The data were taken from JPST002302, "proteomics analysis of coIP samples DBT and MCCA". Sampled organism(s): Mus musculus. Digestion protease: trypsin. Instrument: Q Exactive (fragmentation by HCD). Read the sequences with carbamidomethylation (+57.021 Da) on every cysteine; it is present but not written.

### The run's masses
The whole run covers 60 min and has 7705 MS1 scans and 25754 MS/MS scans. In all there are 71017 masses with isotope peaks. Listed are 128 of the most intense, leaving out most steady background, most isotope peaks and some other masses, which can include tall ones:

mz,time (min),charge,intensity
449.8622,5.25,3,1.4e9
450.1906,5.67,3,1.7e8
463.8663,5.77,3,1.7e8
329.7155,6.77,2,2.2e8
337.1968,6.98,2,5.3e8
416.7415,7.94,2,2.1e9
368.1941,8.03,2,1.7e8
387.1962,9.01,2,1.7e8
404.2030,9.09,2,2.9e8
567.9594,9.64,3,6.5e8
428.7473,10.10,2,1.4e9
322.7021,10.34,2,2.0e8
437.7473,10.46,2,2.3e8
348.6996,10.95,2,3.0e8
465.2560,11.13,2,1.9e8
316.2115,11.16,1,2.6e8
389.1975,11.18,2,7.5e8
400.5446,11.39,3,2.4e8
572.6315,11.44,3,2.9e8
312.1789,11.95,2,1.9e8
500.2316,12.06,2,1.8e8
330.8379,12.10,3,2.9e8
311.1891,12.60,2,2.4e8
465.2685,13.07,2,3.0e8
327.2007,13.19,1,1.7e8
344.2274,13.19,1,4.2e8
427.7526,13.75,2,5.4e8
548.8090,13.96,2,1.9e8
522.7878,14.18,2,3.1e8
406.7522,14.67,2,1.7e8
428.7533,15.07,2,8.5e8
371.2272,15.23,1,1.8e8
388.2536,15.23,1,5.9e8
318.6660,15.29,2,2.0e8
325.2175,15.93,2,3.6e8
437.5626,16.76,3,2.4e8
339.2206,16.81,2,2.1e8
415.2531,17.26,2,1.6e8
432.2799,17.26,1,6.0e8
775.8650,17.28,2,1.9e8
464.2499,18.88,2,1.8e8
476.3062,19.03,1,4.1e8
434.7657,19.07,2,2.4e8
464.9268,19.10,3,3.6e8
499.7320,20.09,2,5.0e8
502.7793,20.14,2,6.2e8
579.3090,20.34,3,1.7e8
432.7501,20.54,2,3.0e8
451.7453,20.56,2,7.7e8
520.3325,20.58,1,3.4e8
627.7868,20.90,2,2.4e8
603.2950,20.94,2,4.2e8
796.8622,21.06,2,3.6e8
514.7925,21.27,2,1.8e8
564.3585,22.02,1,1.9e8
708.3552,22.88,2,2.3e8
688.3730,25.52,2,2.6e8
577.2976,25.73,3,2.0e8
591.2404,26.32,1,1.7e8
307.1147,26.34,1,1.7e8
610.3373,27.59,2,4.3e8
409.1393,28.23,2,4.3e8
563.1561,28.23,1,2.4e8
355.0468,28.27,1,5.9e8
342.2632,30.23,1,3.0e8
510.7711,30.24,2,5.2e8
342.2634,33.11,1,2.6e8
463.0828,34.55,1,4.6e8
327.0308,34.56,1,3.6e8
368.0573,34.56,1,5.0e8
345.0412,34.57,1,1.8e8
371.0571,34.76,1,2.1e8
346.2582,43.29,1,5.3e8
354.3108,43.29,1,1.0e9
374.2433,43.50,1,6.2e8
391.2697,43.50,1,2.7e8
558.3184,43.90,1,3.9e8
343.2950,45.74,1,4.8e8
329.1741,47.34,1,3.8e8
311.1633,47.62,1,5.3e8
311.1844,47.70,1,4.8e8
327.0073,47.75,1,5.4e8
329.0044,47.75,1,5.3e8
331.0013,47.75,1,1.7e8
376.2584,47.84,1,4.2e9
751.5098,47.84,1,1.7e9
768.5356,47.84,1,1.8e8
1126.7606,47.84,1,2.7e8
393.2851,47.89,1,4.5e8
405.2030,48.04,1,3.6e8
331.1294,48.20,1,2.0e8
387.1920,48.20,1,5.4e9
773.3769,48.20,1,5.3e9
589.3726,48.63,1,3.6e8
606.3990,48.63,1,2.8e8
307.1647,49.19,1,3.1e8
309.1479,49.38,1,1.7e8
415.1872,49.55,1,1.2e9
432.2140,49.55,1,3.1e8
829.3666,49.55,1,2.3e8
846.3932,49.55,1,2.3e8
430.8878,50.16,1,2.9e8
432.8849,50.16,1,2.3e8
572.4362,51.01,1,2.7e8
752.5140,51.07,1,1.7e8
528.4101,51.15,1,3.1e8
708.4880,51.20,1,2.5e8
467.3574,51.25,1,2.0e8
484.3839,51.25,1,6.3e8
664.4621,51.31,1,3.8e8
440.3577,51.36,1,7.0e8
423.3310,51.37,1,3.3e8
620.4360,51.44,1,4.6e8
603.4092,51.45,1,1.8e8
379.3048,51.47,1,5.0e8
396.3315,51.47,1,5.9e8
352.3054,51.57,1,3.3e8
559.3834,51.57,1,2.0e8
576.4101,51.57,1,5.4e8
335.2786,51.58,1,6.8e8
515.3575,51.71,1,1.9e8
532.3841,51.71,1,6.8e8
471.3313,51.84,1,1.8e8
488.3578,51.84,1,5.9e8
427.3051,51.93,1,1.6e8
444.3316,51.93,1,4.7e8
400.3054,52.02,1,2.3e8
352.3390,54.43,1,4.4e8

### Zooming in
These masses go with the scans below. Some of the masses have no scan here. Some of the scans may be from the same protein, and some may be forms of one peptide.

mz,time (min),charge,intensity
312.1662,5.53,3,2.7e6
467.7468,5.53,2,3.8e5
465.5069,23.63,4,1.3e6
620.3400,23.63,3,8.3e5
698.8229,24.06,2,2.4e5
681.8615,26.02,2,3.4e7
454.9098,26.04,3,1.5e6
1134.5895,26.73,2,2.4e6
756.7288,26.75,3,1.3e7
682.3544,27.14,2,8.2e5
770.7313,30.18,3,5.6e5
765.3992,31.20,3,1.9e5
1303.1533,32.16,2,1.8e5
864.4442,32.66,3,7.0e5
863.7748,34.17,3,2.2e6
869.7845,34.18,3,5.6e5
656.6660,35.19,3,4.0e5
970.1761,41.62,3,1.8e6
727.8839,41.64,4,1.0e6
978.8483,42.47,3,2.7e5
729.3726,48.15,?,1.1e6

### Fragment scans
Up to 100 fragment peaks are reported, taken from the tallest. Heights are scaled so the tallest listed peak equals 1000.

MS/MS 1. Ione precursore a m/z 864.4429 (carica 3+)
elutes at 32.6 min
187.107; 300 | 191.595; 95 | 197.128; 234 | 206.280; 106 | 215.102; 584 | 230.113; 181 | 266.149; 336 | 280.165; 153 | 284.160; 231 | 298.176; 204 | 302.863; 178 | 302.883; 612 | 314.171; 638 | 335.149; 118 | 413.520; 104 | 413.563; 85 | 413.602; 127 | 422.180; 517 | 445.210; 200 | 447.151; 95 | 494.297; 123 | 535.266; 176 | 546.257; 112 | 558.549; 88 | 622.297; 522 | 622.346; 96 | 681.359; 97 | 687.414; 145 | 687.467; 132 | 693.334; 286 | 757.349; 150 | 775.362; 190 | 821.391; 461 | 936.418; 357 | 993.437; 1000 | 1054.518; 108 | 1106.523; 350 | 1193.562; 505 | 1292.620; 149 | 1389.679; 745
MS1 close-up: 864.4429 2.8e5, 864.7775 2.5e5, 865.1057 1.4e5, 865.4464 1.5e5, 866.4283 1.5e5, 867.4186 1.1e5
Candidate sequences:
  DVLMTQTPLSLPVSLGDQASISCR at M+3 0.90
Matched peaks:
m/z 335.15: y2
m/z 422.18: y3
m/z 535.27: y4
m/z 622.30: y5
m/z 693.33: y6
m/z 821.39: y7
m/z 936.42: y8
m/z 993.44: y9
m/z 1106.52: y10
m/z 1193.56: y11
m/z 1292.62: y12
m/z 1389.68: y13
m/z 215.10: b2
m/z 187.11: a2
m/z 197.13: int. PV
m/z 230.11: int. TQ
m/z 266.15: int. PVS-H2O
m/z 280.17: int. PLS-H2O
m/z 284.16: int. PVS
m/z 298.18: int. PLS

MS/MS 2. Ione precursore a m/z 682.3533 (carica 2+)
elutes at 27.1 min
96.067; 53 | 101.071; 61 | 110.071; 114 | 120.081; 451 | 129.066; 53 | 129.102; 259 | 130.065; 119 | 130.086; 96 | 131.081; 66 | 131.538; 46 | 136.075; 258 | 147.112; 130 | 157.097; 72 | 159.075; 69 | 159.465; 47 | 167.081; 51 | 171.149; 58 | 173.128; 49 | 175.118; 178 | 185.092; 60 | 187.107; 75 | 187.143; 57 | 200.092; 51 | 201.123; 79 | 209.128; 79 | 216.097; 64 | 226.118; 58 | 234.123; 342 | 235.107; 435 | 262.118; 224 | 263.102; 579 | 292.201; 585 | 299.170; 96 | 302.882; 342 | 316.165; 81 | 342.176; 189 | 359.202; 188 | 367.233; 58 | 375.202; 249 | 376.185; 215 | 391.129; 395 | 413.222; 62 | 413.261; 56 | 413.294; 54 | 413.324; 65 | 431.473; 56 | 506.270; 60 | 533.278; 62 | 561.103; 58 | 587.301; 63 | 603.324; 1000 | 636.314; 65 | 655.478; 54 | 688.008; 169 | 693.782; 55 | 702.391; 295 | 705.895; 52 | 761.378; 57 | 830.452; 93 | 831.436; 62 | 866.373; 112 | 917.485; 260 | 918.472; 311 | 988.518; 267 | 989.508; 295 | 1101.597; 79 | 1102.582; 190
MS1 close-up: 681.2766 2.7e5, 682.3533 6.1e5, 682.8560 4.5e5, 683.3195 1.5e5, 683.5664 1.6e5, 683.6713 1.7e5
Candidate sequences:
  N(+0.98)FLASQVPFPSR 0.75
  NFLASQ(+0.98)VPFPSR 0.20
Matched peaks for the leading candidate:
m/z 175.12: y1
m/z 359.20: y3
m/z 506.27: y4
m/z 603.32: y5
m/z 702.39: y6
m/z 830.45: y7
m/z 917.49: y8
m/z 988.52: y9
m/z 1101.60: y10
m/z 263.10: b2
m/z 376.19: b3
m/z 761.38: b7
m/z 342.18: y3-NH3
m/z 235.11: a2
m/z 131.08: int. AS-CO
m/z 157.10: int. PS-CO
m/z 159.08: int. AS
m/z 167.08: int. PS-H2O
m/z 185.09: int. PS
m/z 216.10: int. SQ
m/z 101.07: imm Q
m/z 120.08: imm F

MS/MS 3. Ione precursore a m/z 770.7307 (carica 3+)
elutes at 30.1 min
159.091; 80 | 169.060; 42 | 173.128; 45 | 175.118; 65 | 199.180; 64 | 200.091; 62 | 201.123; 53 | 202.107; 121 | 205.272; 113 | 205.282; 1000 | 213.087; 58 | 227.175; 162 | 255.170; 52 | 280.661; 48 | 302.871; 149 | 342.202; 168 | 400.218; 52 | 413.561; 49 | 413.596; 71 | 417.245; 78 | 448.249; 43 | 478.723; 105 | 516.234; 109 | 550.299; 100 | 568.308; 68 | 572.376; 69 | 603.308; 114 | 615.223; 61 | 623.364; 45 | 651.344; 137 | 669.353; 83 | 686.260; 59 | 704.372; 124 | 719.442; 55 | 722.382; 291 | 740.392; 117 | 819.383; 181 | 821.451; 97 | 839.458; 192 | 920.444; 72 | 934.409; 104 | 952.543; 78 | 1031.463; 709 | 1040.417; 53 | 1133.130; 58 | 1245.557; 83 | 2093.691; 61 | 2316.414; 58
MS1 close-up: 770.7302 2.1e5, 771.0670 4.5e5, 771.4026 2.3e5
Candidate sequences:
  (+42.01)-LVGQGATAVLLDVPDSEGEAQAK 0.65
Matched peaks:
m/z 417.25: y4
m/z 603.31: y6
m/z 819.38: y8
m/z 934.41: y9
m/z 1031.46: y10
m/z 516.23: y10++
m/z 1245.56: y12
m/z 255.17: b2
m/z 568.31: b6
m/z 669.35: b7
m/z 740.39: b8
m/z 839.46: b9
m/z 952.54: b10
m/z 201.12: y2-NH3
m/z 400.22: y4-NH3
m/z 550.30: b6-H2O
m/z 651.34: b7-H2O
m/z 722.38: b8-H2O
m/z 821.45: b9-H2O
m/z 227.18: a2
m/z 213.09: int. PD
m/z 342.20: int. LLD
m/z 615.22: int. PDSEGE

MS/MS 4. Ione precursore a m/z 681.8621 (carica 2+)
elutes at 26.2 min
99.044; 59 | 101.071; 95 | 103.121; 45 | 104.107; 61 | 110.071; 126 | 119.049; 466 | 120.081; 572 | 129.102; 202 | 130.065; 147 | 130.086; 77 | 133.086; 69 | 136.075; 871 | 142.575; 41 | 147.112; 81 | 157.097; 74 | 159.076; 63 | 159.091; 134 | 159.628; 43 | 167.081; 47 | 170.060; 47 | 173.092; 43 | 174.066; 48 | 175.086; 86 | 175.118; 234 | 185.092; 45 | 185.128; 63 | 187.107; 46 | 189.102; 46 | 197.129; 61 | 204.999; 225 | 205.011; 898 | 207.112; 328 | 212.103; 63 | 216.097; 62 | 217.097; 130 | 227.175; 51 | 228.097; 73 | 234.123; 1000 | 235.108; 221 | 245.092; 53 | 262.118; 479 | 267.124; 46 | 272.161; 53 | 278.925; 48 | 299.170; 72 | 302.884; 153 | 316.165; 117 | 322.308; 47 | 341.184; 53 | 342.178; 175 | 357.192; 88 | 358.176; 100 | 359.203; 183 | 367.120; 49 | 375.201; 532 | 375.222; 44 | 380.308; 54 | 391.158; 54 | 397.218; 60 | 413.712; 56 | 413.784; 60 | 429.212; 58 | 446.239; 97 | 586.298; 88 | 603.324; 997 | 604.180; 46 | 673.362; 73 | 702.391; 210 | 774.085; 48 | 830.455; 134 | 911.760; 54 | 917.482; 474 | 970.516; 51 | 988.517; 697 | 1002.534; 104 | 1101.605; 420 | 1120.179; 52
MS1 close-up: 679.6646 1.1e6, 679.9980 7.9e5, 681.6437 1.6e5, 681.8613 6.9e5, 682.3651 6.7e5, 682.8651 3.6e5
Candidate sequences:
  NFLASQVPFPSR 0.99
Matched peaks:
m/z 175.12: y1
m/z 359.20: y3
m/z 603.32: y5
m/z 702.39: y6
m/z 830.46: y7
m/z 917.48: y8
m/z 988.52: y9
m/z 1101.61: y10
m/z 262.12: b2
m/z 375.20: b3
m/z 446.24: b4
m/z 342.18: y3-NH3
m/z 586.30: y5-NH3
m/z 970.52: y9-H2O
m/z 245.09: b2-NH3
m/z 357.19: b3-H2O
m/z 358.18: b3-NH3
m/z 429.21: b4-NH3
m/z 234.12: a2
m/z 157.10: int. PS-CO
m/z 159.08: int. AS
m/z 167.08: int. PS-H2O
m/z 185.09: int. PS
m/z 185.13: int. LA
m/z 197.13: int. VP
m/z 216.10: int. SQ
m/z 272.16: int. LAS
m/z 101.07: imm Q
m/z 120.08: imm F

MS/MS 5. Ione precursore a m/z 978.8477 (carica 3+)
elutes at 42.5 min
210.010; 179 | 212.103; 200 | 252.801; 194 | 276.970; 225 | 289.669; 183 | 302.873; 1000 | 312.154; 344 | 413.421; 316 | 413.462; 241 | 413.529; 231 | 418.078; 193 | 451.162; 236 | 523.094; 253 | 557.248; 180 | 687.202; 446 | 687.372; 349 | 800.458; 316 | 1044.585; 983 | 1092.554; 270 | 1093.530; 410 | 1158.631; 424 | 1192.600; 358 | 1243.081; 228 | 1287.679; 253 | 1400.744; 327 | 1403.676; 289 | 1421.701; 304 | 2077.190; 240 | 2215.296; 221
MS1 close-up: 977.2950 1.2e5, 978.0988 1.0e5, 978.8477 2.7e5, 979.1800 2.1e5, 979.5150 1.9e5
Candidate sequences:
  (+26.02)-LGDPAEYAHLVQTIIENPFLNGEVIR 0.35
Matched peaks:
m/z 687.37: y6
m/z 800.46: y7
m/z 1044.59: y9
m/z 1158.63: y10
m/z 1287.68: y11
m/z 1400.74: y12
m/z 312.15: b3
m/z 1093.53: b10
m/z 1192.60: b11
m/z 1421.70: b13
m/z 1403.68: b13-H2O
m/z 212.10: int. NP

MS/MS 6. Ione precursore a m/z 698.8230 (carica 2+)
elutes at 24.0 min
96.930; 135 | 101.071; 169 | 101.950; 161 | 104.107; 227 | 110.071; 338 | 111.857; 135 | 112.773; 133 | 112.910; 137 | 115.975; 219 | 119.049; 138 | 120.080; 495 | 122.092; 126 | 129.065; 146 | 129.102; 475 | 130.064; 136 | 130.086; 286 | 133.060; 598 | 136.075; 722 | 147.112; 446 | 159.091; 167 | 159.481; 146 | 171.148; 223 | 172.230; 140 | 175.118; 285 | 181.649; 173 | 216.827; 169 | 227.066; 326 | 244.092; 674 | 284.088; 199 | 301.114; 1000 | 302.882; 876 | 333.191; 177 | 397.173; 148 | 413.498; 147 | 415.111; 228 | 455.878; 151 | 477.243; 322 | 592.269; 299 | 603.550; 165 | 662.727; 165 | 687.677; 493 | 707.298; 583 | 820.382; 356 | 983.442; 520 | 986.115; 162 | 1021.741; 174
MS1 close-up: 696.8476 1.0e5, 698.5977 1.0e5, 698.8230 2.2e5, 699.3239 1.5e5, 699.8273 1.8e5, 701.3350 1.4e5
Candidate sequences:
  DQGLYIN(+0.98)DGSWK 0.99
Matched peaks:
m/z 147.11: y1
m/z 333.19: y2
m/z 477.24: y4
m/z 592.27: y5
m/z 707.30: y6
m/z 820.38: y7
m/z 983.44: y8
m/z 244.09: b2
m/z 301.11: b3
m/z 129.10: y1-H2O
m/z 130.09: y1-NH3
m/z 227.07: b2-NH3
m/z 284.09: b3-NH3
m/z 397.17: b4-NH3
m/z 101.07: imm Q
m/z 136.08: imm Y
m/z 159.09: imm W

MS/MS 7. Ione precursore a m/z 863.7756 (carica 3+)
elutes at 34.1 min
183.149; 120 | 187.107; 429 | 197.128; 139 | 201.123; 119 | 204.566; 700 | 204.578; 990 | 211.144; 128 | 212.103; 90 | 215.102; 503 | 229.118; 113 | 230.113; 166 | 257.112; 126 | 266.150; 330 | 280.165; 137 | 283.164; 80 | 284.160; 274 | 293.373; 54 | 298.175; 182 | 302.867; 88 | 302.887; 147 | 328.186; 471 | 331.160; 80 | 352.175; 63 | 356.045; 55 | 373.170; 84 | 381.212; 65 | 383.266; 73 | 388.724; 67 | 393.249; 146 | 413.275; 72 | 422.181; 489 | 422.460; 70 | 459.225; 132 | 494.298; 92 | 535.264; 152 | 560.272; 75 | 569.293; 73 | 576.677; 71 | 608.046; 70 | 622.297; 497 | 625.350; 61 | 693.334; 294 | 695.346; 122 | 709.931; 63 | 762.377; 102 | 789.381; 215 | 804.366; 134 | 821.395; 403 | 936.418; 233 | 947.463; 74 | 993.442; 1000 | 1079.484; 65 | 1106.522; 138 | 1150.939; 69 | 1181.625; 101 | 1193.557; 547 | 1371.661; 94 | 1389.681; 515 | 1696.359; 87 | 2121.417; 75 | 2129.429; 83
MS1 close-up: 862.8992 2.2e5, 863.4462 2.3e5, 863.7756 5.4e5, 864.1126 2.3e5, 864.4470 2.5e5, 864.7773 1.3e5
Candidate sequences:
  DVLMTQTPLSLPVSLGDQASISCR at M+1 0.85
Matched peaks:
m/z 422.18: y3
m/z 535.26: y4
m/z 622.30: y5
m/z 693.33: y6
m/z 821.40: y7
m/z 936.42: y8
m/z 993.44: y9
m/z 1106.52: y10
m/z 1193.56: y11
m/z 1389.68: y13
m/z 695.35: y13++
m/z 215.10: b2
m/z 328.19: b3
m/z 459.23: b4
m/z 560.27: b5
m/z 789.38: b7
m/z 804.37: y7-NH3
m/z 1371.66: y13-H2O
m/z 1181.63: b11-H2O
m/z 187.11: a2
m/z 183.15: int. PL-CO
m/z 197.13: int. PV
m/z 201.12: int. LS
m/z 211.14: int. PL
m/z 212.10: int. TQ-H2O
m/z 230.11: int. TQ
m/z 266.15: int. PVS-H2O
m/z 280.17: int. PLS-H2O
m/z 284.16: int. PVS
m/z 298.18: int. PLS
m/z 331.16: int. TQT
m/z 373.17: int. SLGD
m/z 569.29: int. PVSLGD

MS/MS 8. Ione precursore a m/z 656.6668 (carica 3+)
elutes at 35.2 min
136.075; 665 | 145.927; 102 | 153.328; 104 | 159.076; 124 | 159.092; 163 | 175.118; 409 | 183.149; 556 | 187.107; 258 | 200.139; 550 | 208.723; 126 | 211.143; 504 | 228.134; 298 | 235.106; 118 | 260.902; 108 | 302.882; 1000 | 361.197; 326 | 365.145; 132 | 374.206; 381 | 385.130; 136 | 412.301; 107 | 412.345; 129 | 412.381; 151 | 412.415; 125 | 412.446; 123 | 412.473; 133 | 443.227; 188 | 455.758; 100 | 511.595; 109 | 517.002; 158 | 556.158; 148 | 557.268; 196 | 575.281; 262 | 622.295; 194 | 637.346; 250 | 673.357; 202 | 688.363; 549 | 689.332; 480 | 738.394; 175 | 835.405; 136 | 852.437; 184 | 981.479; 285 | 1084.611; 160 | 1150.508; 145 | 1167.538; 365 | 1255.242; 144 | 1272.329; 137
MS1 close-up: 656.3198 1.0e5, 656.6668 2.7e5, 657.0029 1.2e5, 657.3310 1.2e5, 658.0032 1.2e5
Candidate sequences:
  (+26.02)-ALYSNILGEENTYLWR 0.90
Matched peaks:
m/z 175.12: y1
m/z 361.20: y2
m/z 637.35: y4
m/z 738.39: y5
m/z 852.44: y6
m/z 981.48: y7
m/z 1167.54: y9
m/z 211.14: b2
m/z 374.21: b3
m/z 575.28: b5
m/z 688.36: b6
m/z 835.41: y6-NH3
m/z 1150.51: y9-NH3
m/z 443.23: b4-H2O
m/z 557.27: b5-H2O
m/z 183.15: a2
m/z 200.14: int. NI-CO
m/z 228.13: int. NI
m/z 365.15: int. YSN
m/z 136.08: imm Y
m/z 159.09: imm W

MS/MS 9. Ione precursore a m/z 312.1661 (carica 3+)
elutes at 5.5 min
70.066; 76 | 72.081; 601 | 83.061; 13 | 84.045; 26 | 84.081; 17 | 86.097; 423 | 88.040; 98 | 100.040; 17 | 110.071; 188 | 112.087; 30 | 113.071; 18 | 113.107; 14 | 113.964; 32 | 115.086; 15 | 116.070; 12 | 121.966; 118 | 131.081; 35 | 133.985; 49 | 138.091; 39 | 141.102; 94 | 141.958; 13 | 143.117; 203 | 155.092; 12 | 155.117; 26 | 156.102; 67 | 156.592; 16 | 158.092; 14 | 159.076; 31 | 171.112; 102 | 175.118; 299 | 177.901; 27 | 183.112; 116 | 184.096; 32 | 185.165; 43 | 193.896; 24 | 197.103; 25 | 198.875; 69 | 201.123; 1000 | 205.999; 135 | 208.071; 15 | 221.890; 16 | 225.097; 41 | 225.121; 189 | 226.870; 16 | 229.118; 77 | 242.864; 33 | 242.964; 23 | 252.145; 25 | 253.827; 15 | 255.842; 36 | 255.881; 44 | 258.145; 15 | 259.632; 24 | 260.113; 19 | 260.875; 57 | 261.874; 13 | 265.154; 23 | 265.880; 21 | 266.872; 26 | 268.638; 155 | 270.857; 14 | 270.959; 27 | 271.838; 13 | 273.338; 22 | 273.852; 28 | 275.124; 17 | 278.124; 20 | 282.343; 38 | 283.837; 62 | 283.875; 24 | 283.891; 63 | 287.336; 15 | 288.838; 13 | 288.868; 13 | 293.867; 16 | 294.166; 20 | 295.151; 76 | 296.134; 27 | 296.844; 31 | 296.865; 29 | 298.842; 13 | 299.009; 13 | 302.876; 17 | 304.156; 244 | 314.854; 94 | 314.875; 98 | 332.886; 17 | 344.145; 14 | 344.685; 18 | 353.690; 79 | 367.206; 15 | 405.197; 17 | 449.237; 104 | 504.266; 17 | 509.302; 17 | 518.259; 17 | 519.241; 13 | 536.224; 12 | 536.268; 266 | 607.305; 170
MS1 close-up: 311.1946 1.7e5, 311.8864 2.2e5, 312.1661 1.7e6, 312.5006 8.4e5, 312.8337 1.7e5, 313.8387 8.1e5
Candidate sequences:
  DLVASHHR 0.99
Matched peaks:
m/z 175.12: y1
m/z 156.59: y2++
m/z 449.24: y3
m/z 225.12: y3++
m/z 536.27: y4
m/z 268.64: y4++
m/z 607.31: y5
m/z 304.16: y5++
m/z 353.69: y6++
m/z 229.12: b2
m/z 158.09: y1-NH3
m/z 294.17: y2-H2O
m/z 295.15: y2-NH3
m/z 518.26: y4-H2O
m/z 519.24: y4-NH3
m/z 259.63: y4-H2O++
m/z 344.69: y6-H2O++
m/z 88.04: a1
m/z 201.12: a2
m/z 131.08: int. AS-CO
m/z 143.12: int. VA-CO
m/z 159.08: int. AS
m/z 171.11: int. VA
m/z 197.10: int. SH-CO
m/z 225.10: int. SH
m/z 258.15: int. VAS
m/z 275.12: int. HH
m/z 278.12: int. ASH-H2O
m/z 296.13: int. ASH
m/z 72.08: imm V
m/z 86.10: imm L/I
m/z 110.07: imm H
m/z 112.09: imm R-NH3

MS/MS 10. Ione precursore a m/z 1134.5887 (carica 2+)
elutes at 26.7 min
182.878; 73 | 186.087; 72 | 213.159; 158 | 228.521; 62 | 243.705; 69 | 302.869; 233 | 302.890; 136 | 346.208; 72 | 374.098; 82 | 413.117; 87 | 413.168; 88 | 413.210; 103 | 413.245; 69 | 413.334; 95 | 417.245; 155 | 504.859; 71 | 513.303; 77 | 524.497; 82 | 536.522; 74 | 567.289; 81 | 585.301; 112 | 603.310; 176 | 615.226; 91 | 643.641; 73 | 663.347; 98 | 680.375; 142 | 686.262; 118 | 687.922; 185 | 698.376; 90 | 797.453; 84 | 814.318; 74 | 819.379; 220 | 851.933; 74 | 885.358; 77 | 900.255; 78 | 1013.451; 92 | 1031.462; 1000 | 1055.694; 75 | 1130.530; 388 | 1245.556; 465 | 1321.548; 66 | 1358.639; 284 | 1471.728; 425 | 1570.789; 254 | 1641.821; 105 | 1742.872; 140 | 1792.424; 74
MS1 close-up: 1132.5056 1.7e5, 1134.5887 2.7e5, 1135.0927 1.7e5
Candidate sequences:
  LVGQGATAVLLDVPDSEGEAQAK 0.99
Matched peaks:
m/z 346.21: y3
m/z 417.25: y4
m/z 603.31: y6
m/z 819.38: y8
m/z 1031.46: y10
m/z 1130.53: y11
m/z 1245.56: y12
m/z 1358.64: y13
m/z 1471.73: y14
m/z 1570.79: y15
m/z 1641.82: y16
m/z 1742.87: y17
m/z 213.16: b2
m/z 698.38: b8
m/z 797.45: b9
m/z 585.30: y6-H2O
m/z 1013.45: y10-H2O
m/z 680.38: b8-H2O
m/z 186.09: int. GQ
m/z 615.23: int. PDSEGE

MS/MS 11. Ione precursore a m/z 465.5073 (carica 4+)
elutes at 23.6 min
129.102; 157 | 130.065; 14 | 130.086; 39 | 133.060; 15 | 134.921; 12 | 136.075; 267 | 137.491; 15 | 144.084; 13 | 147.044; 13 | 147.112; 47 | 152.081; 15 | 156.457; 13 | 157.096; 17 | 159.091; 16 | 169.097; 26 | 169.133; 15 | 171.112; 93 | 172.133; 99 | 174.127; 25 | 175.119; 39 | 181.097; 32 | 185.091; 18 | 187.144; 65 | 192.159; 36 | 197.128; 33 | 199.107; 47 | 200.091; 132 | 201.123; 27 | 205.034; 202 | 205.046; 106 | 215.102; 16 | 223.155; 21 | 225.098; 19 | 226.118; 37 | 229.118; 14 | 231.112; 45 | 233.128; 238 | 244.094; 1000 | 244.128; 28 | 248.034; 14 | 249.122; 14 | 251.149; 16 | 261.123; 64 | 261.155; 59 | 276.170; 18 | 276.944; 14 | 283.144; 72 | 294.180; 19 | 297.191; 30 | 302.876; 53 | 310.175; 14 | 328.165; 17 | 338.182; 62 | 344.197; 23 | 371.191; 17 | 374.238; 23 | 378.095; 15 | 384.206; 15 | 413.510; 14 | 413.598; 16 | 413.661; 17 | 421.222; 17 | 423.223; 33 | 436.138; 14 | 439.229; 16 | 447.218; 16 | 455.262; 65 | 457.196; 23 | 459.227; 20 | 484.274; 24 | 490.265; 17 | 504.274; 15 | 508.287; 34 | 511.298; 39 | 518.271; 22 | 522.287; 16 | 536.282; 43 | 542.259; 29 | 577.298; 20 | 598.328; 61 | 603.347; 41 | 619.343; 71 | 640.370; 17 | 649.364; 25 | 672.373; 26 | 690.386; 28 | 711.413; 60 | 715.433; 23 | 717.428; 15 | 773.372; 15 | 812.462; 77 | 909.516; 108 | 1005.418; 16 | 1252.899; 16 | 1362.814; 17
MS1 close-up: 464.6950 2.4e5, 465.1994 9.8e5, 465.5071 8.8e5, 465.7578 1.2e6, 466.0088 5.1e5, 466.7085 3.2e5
Candidate sequences:
  FKVDLSPYPTISHINK 0.99
Matched peaks:
m/z 147.11: y1
m/z 261.16: y2
m/z 374.24: y3
m/z 511.30: y4
m/z 598.33: y5
m/z 711.41: y6
m/z 812.46: y7
m/z 909.52: y8
m/z 455.26: y8++
m/z 276.17: b2
m/z 490.27: b4
m/z 603.35: b5
m/z 690.39: b6
m/z 129.10: y1-H2O
m/z 130.09: y1-NH3
m/z 244.13: y2-NH3
m/z 672.37: b6-H2O
m/z 338.18: int. ISH
m/z 439.23: int. TISH
m/z 536.28: int. PTISH
m/z 649.36: int. PTISHI
m/z 136.08: imm Y

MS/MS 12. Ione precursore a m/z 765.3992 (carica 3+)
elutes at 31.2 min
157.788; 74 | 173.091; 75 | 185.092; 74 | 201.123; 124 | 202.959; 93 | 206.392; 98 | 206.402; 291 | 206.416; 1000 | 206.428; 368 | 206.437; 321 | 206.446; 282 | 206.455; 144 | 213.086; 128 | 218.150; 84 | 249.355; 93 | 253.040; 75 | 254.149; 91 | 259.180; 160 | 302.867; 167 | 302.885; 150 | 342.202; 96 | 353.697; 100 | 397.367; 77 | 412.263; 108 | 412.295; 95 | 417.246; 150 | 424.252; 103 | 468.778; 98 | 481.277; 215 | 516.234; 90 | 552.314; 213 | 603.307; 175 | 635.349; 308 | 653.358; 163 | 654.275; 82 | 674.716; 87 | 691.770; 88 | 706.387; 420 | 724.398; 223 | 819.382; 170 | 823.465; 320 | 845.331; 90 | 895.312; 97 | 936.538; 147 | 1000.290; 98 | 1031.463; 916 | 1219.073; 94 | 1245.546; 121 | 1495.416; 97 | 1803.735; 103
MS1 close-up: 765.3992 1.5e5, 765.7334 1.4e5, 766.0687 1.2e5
Relative to scan 10, this peptide measures about 26.01 Da heavier. Recurring here: that scan's y4, y6, y8, y10 and y12. Moved by the same mass: scan 10's b8 to 724.40, b9 to 823.47.
Candidate sequences:
  (+26.02)-LVGQGATAVLLDVPDSEGEAQAK 0.85
Matched peaks:
m/z 218.15: y2
m/z 417.25: y4
m/z 603.31: y6
m/z 819.38: y8
m/z 1031.46: y10
m/z 516.23: y10++
m/z 1245.55: y12
m/z 424.25: b4
m/z 481.28: b5
m/z 552.31: b6
m/z 653.36: b7
m/z 724.40: b8
m/z 823.47: b9
m/z 936.54: b10
m/z 201.12: y2-NH3
m/z 635.35: b7-H2O
m/z 706.39: b8-H2O
m/z 173.09: int. AT
m/z 185.09: int. PD-CO
m/z 213.09: int. PD
m/z 342.20: int. LLD

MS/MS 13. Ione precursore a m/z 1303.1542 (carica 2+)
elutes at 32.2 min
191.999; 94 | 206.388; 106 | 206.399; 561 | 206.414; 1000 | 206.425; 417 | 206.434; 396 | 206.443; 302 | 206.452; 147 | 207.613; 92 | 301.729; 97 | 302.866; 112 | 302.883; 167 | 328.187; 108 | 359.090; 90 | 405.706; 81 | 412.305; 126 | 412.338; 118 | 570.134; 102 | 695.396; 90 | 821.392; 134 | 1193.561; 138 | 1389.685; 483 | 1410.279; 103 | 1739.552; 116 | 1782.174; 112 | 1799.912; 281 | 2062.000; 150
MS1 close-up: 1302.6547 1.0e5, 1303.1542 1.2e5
Candidate sequences:
  DVLM(+15.99)TQTPLSLPVSLGDQASISCR at M+1 0.40
  DIVM(+15.99)TQTPLSLPVSLGDQASISCR at M+1 0.15
Matched peaks for the leading candidate:
m/z 821.39: y7
m/z 1193.56: y11
m/z 1389.69: y13
m/z 1799.91: y17
m/z 328.19: b3

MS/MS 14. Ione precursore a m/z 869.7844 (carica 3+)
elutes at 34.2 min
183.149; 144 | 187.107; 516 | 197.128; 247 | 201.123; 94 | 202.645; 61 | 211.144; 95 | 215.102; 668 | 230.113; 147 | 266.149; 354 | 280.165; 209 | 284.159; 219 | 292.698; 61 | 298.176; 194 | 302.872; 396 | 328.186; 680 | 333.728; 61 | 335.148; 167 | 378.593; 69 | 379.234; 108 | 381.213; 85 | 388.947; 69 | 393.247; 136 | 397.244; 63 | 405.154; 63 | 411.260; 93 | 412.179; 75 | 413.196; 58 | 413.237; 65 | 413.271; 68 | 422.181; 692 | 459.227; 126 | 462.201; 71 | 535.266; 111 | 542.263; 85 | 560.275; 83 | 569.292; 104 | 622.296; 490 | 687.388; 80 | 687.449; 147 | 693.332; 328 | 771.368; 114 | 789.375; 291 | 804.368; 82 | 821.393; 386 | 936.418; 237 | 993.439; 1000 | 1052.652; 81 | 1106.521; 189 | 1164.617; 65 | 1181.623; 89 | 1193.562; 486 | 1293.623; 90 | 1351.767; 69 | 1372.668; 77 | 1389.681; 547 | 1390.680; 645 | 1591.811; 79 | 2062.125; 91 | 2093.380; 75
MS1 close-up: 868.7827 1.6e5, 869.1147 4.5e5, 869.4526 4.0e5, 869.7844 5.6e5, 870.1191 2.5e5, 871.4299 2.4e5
Candidate sequences:
  DIVMTQTP(+15.99)LSLPVSLGDQASISCR at M+3 0.80
  DIVMTQTPLSLP(+15.99)VSLGDQASISCR at M+3 0.10
Matched peaks for the leading candidate:
m/z 335.15: y2
m/z 422.18: y3
m/z 535.27: y4
m/z 622.30: y5
m/z 693.33: y6
m/z 821.39: y7
m/z 936.42: y8
m/z 993.44: y9
m/z 1106.52: y10
m/z 1193.56: y11
m/z 1389.68: y13
m/z 328.19: b3
m/z 459.23: b4
m/z 560.28: b5
m/z 789.38: b7
m/z 405.15: y3-NH3
m/z 804.37: y7-NH3
m/z 542.26: b5-H2O
m/z 771.37: b7-H2O
m/z 201.12: a2
m/z 183.15: int. LP-CO
m/z 187.11: int. VS
m/z 197.13: int. PV
m/z 211.14: int. LP
m/z 215.10: int. TP(+15.99)
m/z 230.11: int. TQ
m/z 266.15: int. PVS-H2O
m/z 280.17: int. SLP-H2O
m/z 284.16: int. PVS
m/z 298.18: int. SLP
m/z 397.24: int. SLPV
m/z 411.26: int. LSLP
m/z 462.20: int. MTQT
m/z 569.29: int. PVSLGD
m/z 1390.68: y13 iso1

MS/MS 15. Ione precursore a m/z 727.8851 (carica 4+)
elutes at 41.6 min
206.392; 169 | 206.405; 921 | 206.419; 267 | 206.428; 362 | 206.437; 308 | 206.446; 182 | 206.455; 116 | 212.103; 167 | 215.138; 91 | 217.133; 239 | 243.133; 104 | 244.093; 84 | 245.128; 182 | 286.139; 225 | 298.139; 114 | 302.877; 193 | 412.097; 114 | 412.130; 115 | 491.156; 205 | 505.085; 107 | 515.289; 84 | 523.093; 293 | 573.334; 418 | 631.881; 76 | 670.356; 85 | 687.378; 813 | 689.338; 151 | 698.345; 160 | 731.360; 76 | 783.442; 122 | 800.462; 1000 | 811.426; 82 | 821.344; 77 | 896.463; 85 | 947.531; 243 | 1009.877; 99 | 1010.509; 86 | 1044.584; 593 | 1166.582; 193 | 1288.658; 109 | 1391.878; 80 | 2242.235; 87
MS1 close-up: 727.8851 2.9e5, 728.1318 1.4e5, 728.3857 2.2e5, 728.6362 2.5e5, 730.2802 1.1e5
Candidate sequences:
  LGDPAEYAHLVQTIIENPFLNGEVIR 0.90
Matched peaks:
m/z 573.33: y5
m/z 687.38: y6
m/z 800.46: y7
m/z 947.53: y8
m/z 1044.58: y9
m/z 286.14: b3
m/z 1166.58: b11
m/z 698.35: b13++
m/z 811.43: b15++
m/z 670.36: y6-NH3
m/z 783.44: y7-NH3
m/z 689.34: b13-H2O++
m/z 212.10: int. NP
m/z 215.14: int. TI
m/z 217.13: int. PF-CO
m/z 243.13: int. IE
m/z 244.09: int. EN
m/z 245.13: int. PF
m/z 298.14: int. PAE

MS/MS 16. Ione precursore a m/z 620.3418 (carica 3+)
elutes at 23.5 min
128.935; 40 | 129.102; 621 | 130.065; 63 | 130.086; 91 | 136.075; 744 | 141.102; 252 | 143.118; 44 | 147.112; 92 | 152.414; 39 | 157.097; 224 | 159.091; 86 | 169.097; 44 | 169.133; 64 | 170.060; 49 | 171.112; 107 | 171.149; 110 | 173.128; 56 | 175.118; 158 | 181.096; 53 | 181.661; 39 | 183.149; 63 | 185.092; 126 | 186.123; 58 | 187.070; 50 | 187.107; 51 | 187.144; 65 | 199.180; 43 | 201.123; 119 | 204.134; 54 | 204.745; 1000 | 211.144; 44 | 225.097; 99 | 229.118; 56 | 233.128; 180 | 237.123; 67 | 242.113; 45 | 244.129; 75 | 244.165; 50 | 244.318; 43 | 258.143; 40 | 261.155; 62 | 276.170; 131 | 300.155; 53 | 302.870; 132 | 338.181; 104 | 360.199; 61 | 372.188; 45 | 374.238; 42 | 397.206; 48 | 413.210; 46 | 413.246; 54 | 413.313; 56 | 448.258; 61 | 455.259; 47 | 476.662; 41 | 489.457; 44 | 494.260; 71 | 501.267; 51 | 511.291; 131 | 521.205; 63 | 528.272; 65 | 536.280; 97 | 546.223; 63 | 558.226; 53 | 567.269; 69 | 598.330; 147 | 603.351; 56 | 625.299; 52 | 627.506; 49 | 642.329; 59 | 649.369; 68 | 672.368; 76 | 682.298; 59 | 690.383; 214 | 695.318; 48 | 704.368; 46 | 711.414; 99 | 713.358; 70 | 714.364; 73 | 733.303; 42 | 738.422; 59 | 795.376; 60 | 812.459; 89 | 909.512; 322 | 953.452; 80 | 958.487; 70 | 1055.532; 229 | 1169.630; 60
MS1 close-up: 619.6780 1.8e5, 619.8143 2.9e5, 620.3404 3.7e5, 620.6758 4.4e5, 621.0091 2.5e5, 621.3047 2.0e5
The same neutral mass as scan 11, at another charge and at about the same time. Recurring here: that scan's y2, y3, y4, y5, y6, y7, y8 and y8++.
Candidate sequences:
  FKVDLSPYPTISHINK 0.99
Matched peaks:
m/z 147.11: y1
m/z 261.16: y2
m/z 374.24: y3
m/z 511.29: y4
m/z 598.33: y5
m/z 711.41: y6
m/z 812.46: y7
m/z 909.51: y8
m/z 455.26: y8++
m/z 1169.63: y10
m/z 276.17: b2
m/z 603.35: b5
m/z 690.38: b6
m/z 129.10: y1-H2O
m/z 130.09: y1-NH3
m/z 244.13: y2-NH3
m/z 528.27: y9-NH3++
m/z 237.12: b4-NH3++
m/z 672.37: b6-H2O
m/z 338.18: int. ISH
m/z 536.28: int. PTISH
m/z 649.37: int. PTISHI
m/z 136.08: imm Y

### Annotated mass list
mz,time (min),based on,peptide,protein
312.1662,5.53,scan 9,DLVASHHR,Nmnat3
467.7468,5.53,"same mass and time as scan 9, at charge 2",DLVASHHR,Nmnat3
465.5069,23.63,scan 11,FKVDLSPYPTISHINK,Gstz1
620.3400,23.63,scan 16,FKVDLSPYPTISHINK,Gstz1
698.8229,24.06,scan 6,DQGLYIN(+0.98)DGSWK,Nmnat3
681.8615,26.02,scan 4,NFLASQVPFPSR,Hsd17b10
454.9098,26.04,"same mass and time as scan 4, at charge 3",NFLASQVPFPSR,Hsd17b10
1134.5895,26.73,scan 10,LVGQGATAVLLDVPDSEGEAQAK,a variant or close relative of Hsd17b10
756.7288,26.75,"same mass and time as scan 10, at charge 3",LVGQGATAVLLDVPDSEGEAQAK,a variant or close relative of Hsd17b10
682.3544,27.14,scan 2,N(+0.98)FLASQVPFPSR (site uncertain),Hsd17b10
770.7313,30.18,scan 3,(+42.01)-LVGQGATAVLLDVPDSEGEAQAK (uncertain),"a variant or close relative of Hsd17b10, if the peptide is right"
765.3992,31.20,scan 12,(+26.02)-LVGQGATAVLLDVPDSEGEAQAK,a variant or close relative of Hsd17b10
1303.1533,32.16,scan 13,DVLM(+15.99)TQTPLSLPVSLGDQASISCR at M+1 (only a guess),"a variant or close relative of Igk, if the peptide is right"
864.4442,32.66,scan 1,DVLMTQTPLSLPVSLGDQASISCR at M+3,a variant or close relative of Igk
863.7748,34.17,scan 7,DVLMTQTPLSLPVSLGDQASISCR at M+1,a variant or close relative of Igk
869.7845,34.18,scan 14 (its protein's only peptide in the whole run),DIVMTQTP(+15.99)LSLPVSLGDQASISCR at M+3 (site uncertain),Kappa chain (Q53VP8) (rests on one peptide)
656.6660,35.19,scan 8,(+26.02)-ALYSNILGEENTYLWR,Slc25a3
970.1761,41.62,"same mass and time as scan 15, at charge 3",LGDPAEYAHLVQTIIENPFLNGEVIR,Hsd17b10
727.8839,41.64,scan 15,LGDPAEYAHLVQTIIENPFLNGEVIR,Hsd17b10
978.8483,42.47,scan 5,(+26.02)-LGDPAEYAHLVQTIIENPFLNGEVIR (only a guess),"Hsd17b10, if the peptide is right"
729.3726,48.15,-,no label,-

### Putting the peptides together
- Scans 2, 4, 10, 12 and 15: 3 peptides of 3-hydroxyacyl-CoA dehydrogenase type-2 (Hsd17b10, O08756) or of its close relatives. Scans 3 and 5 may belong here too.
- Scans 6 and 9: 2 peptides of Nicotinamide/nicotinic acid mononucleotide adenylyltransferase 3 (Nmnat3, Q99JR6). These scans cover residues 57-64 and 228-239 of its 245 residues.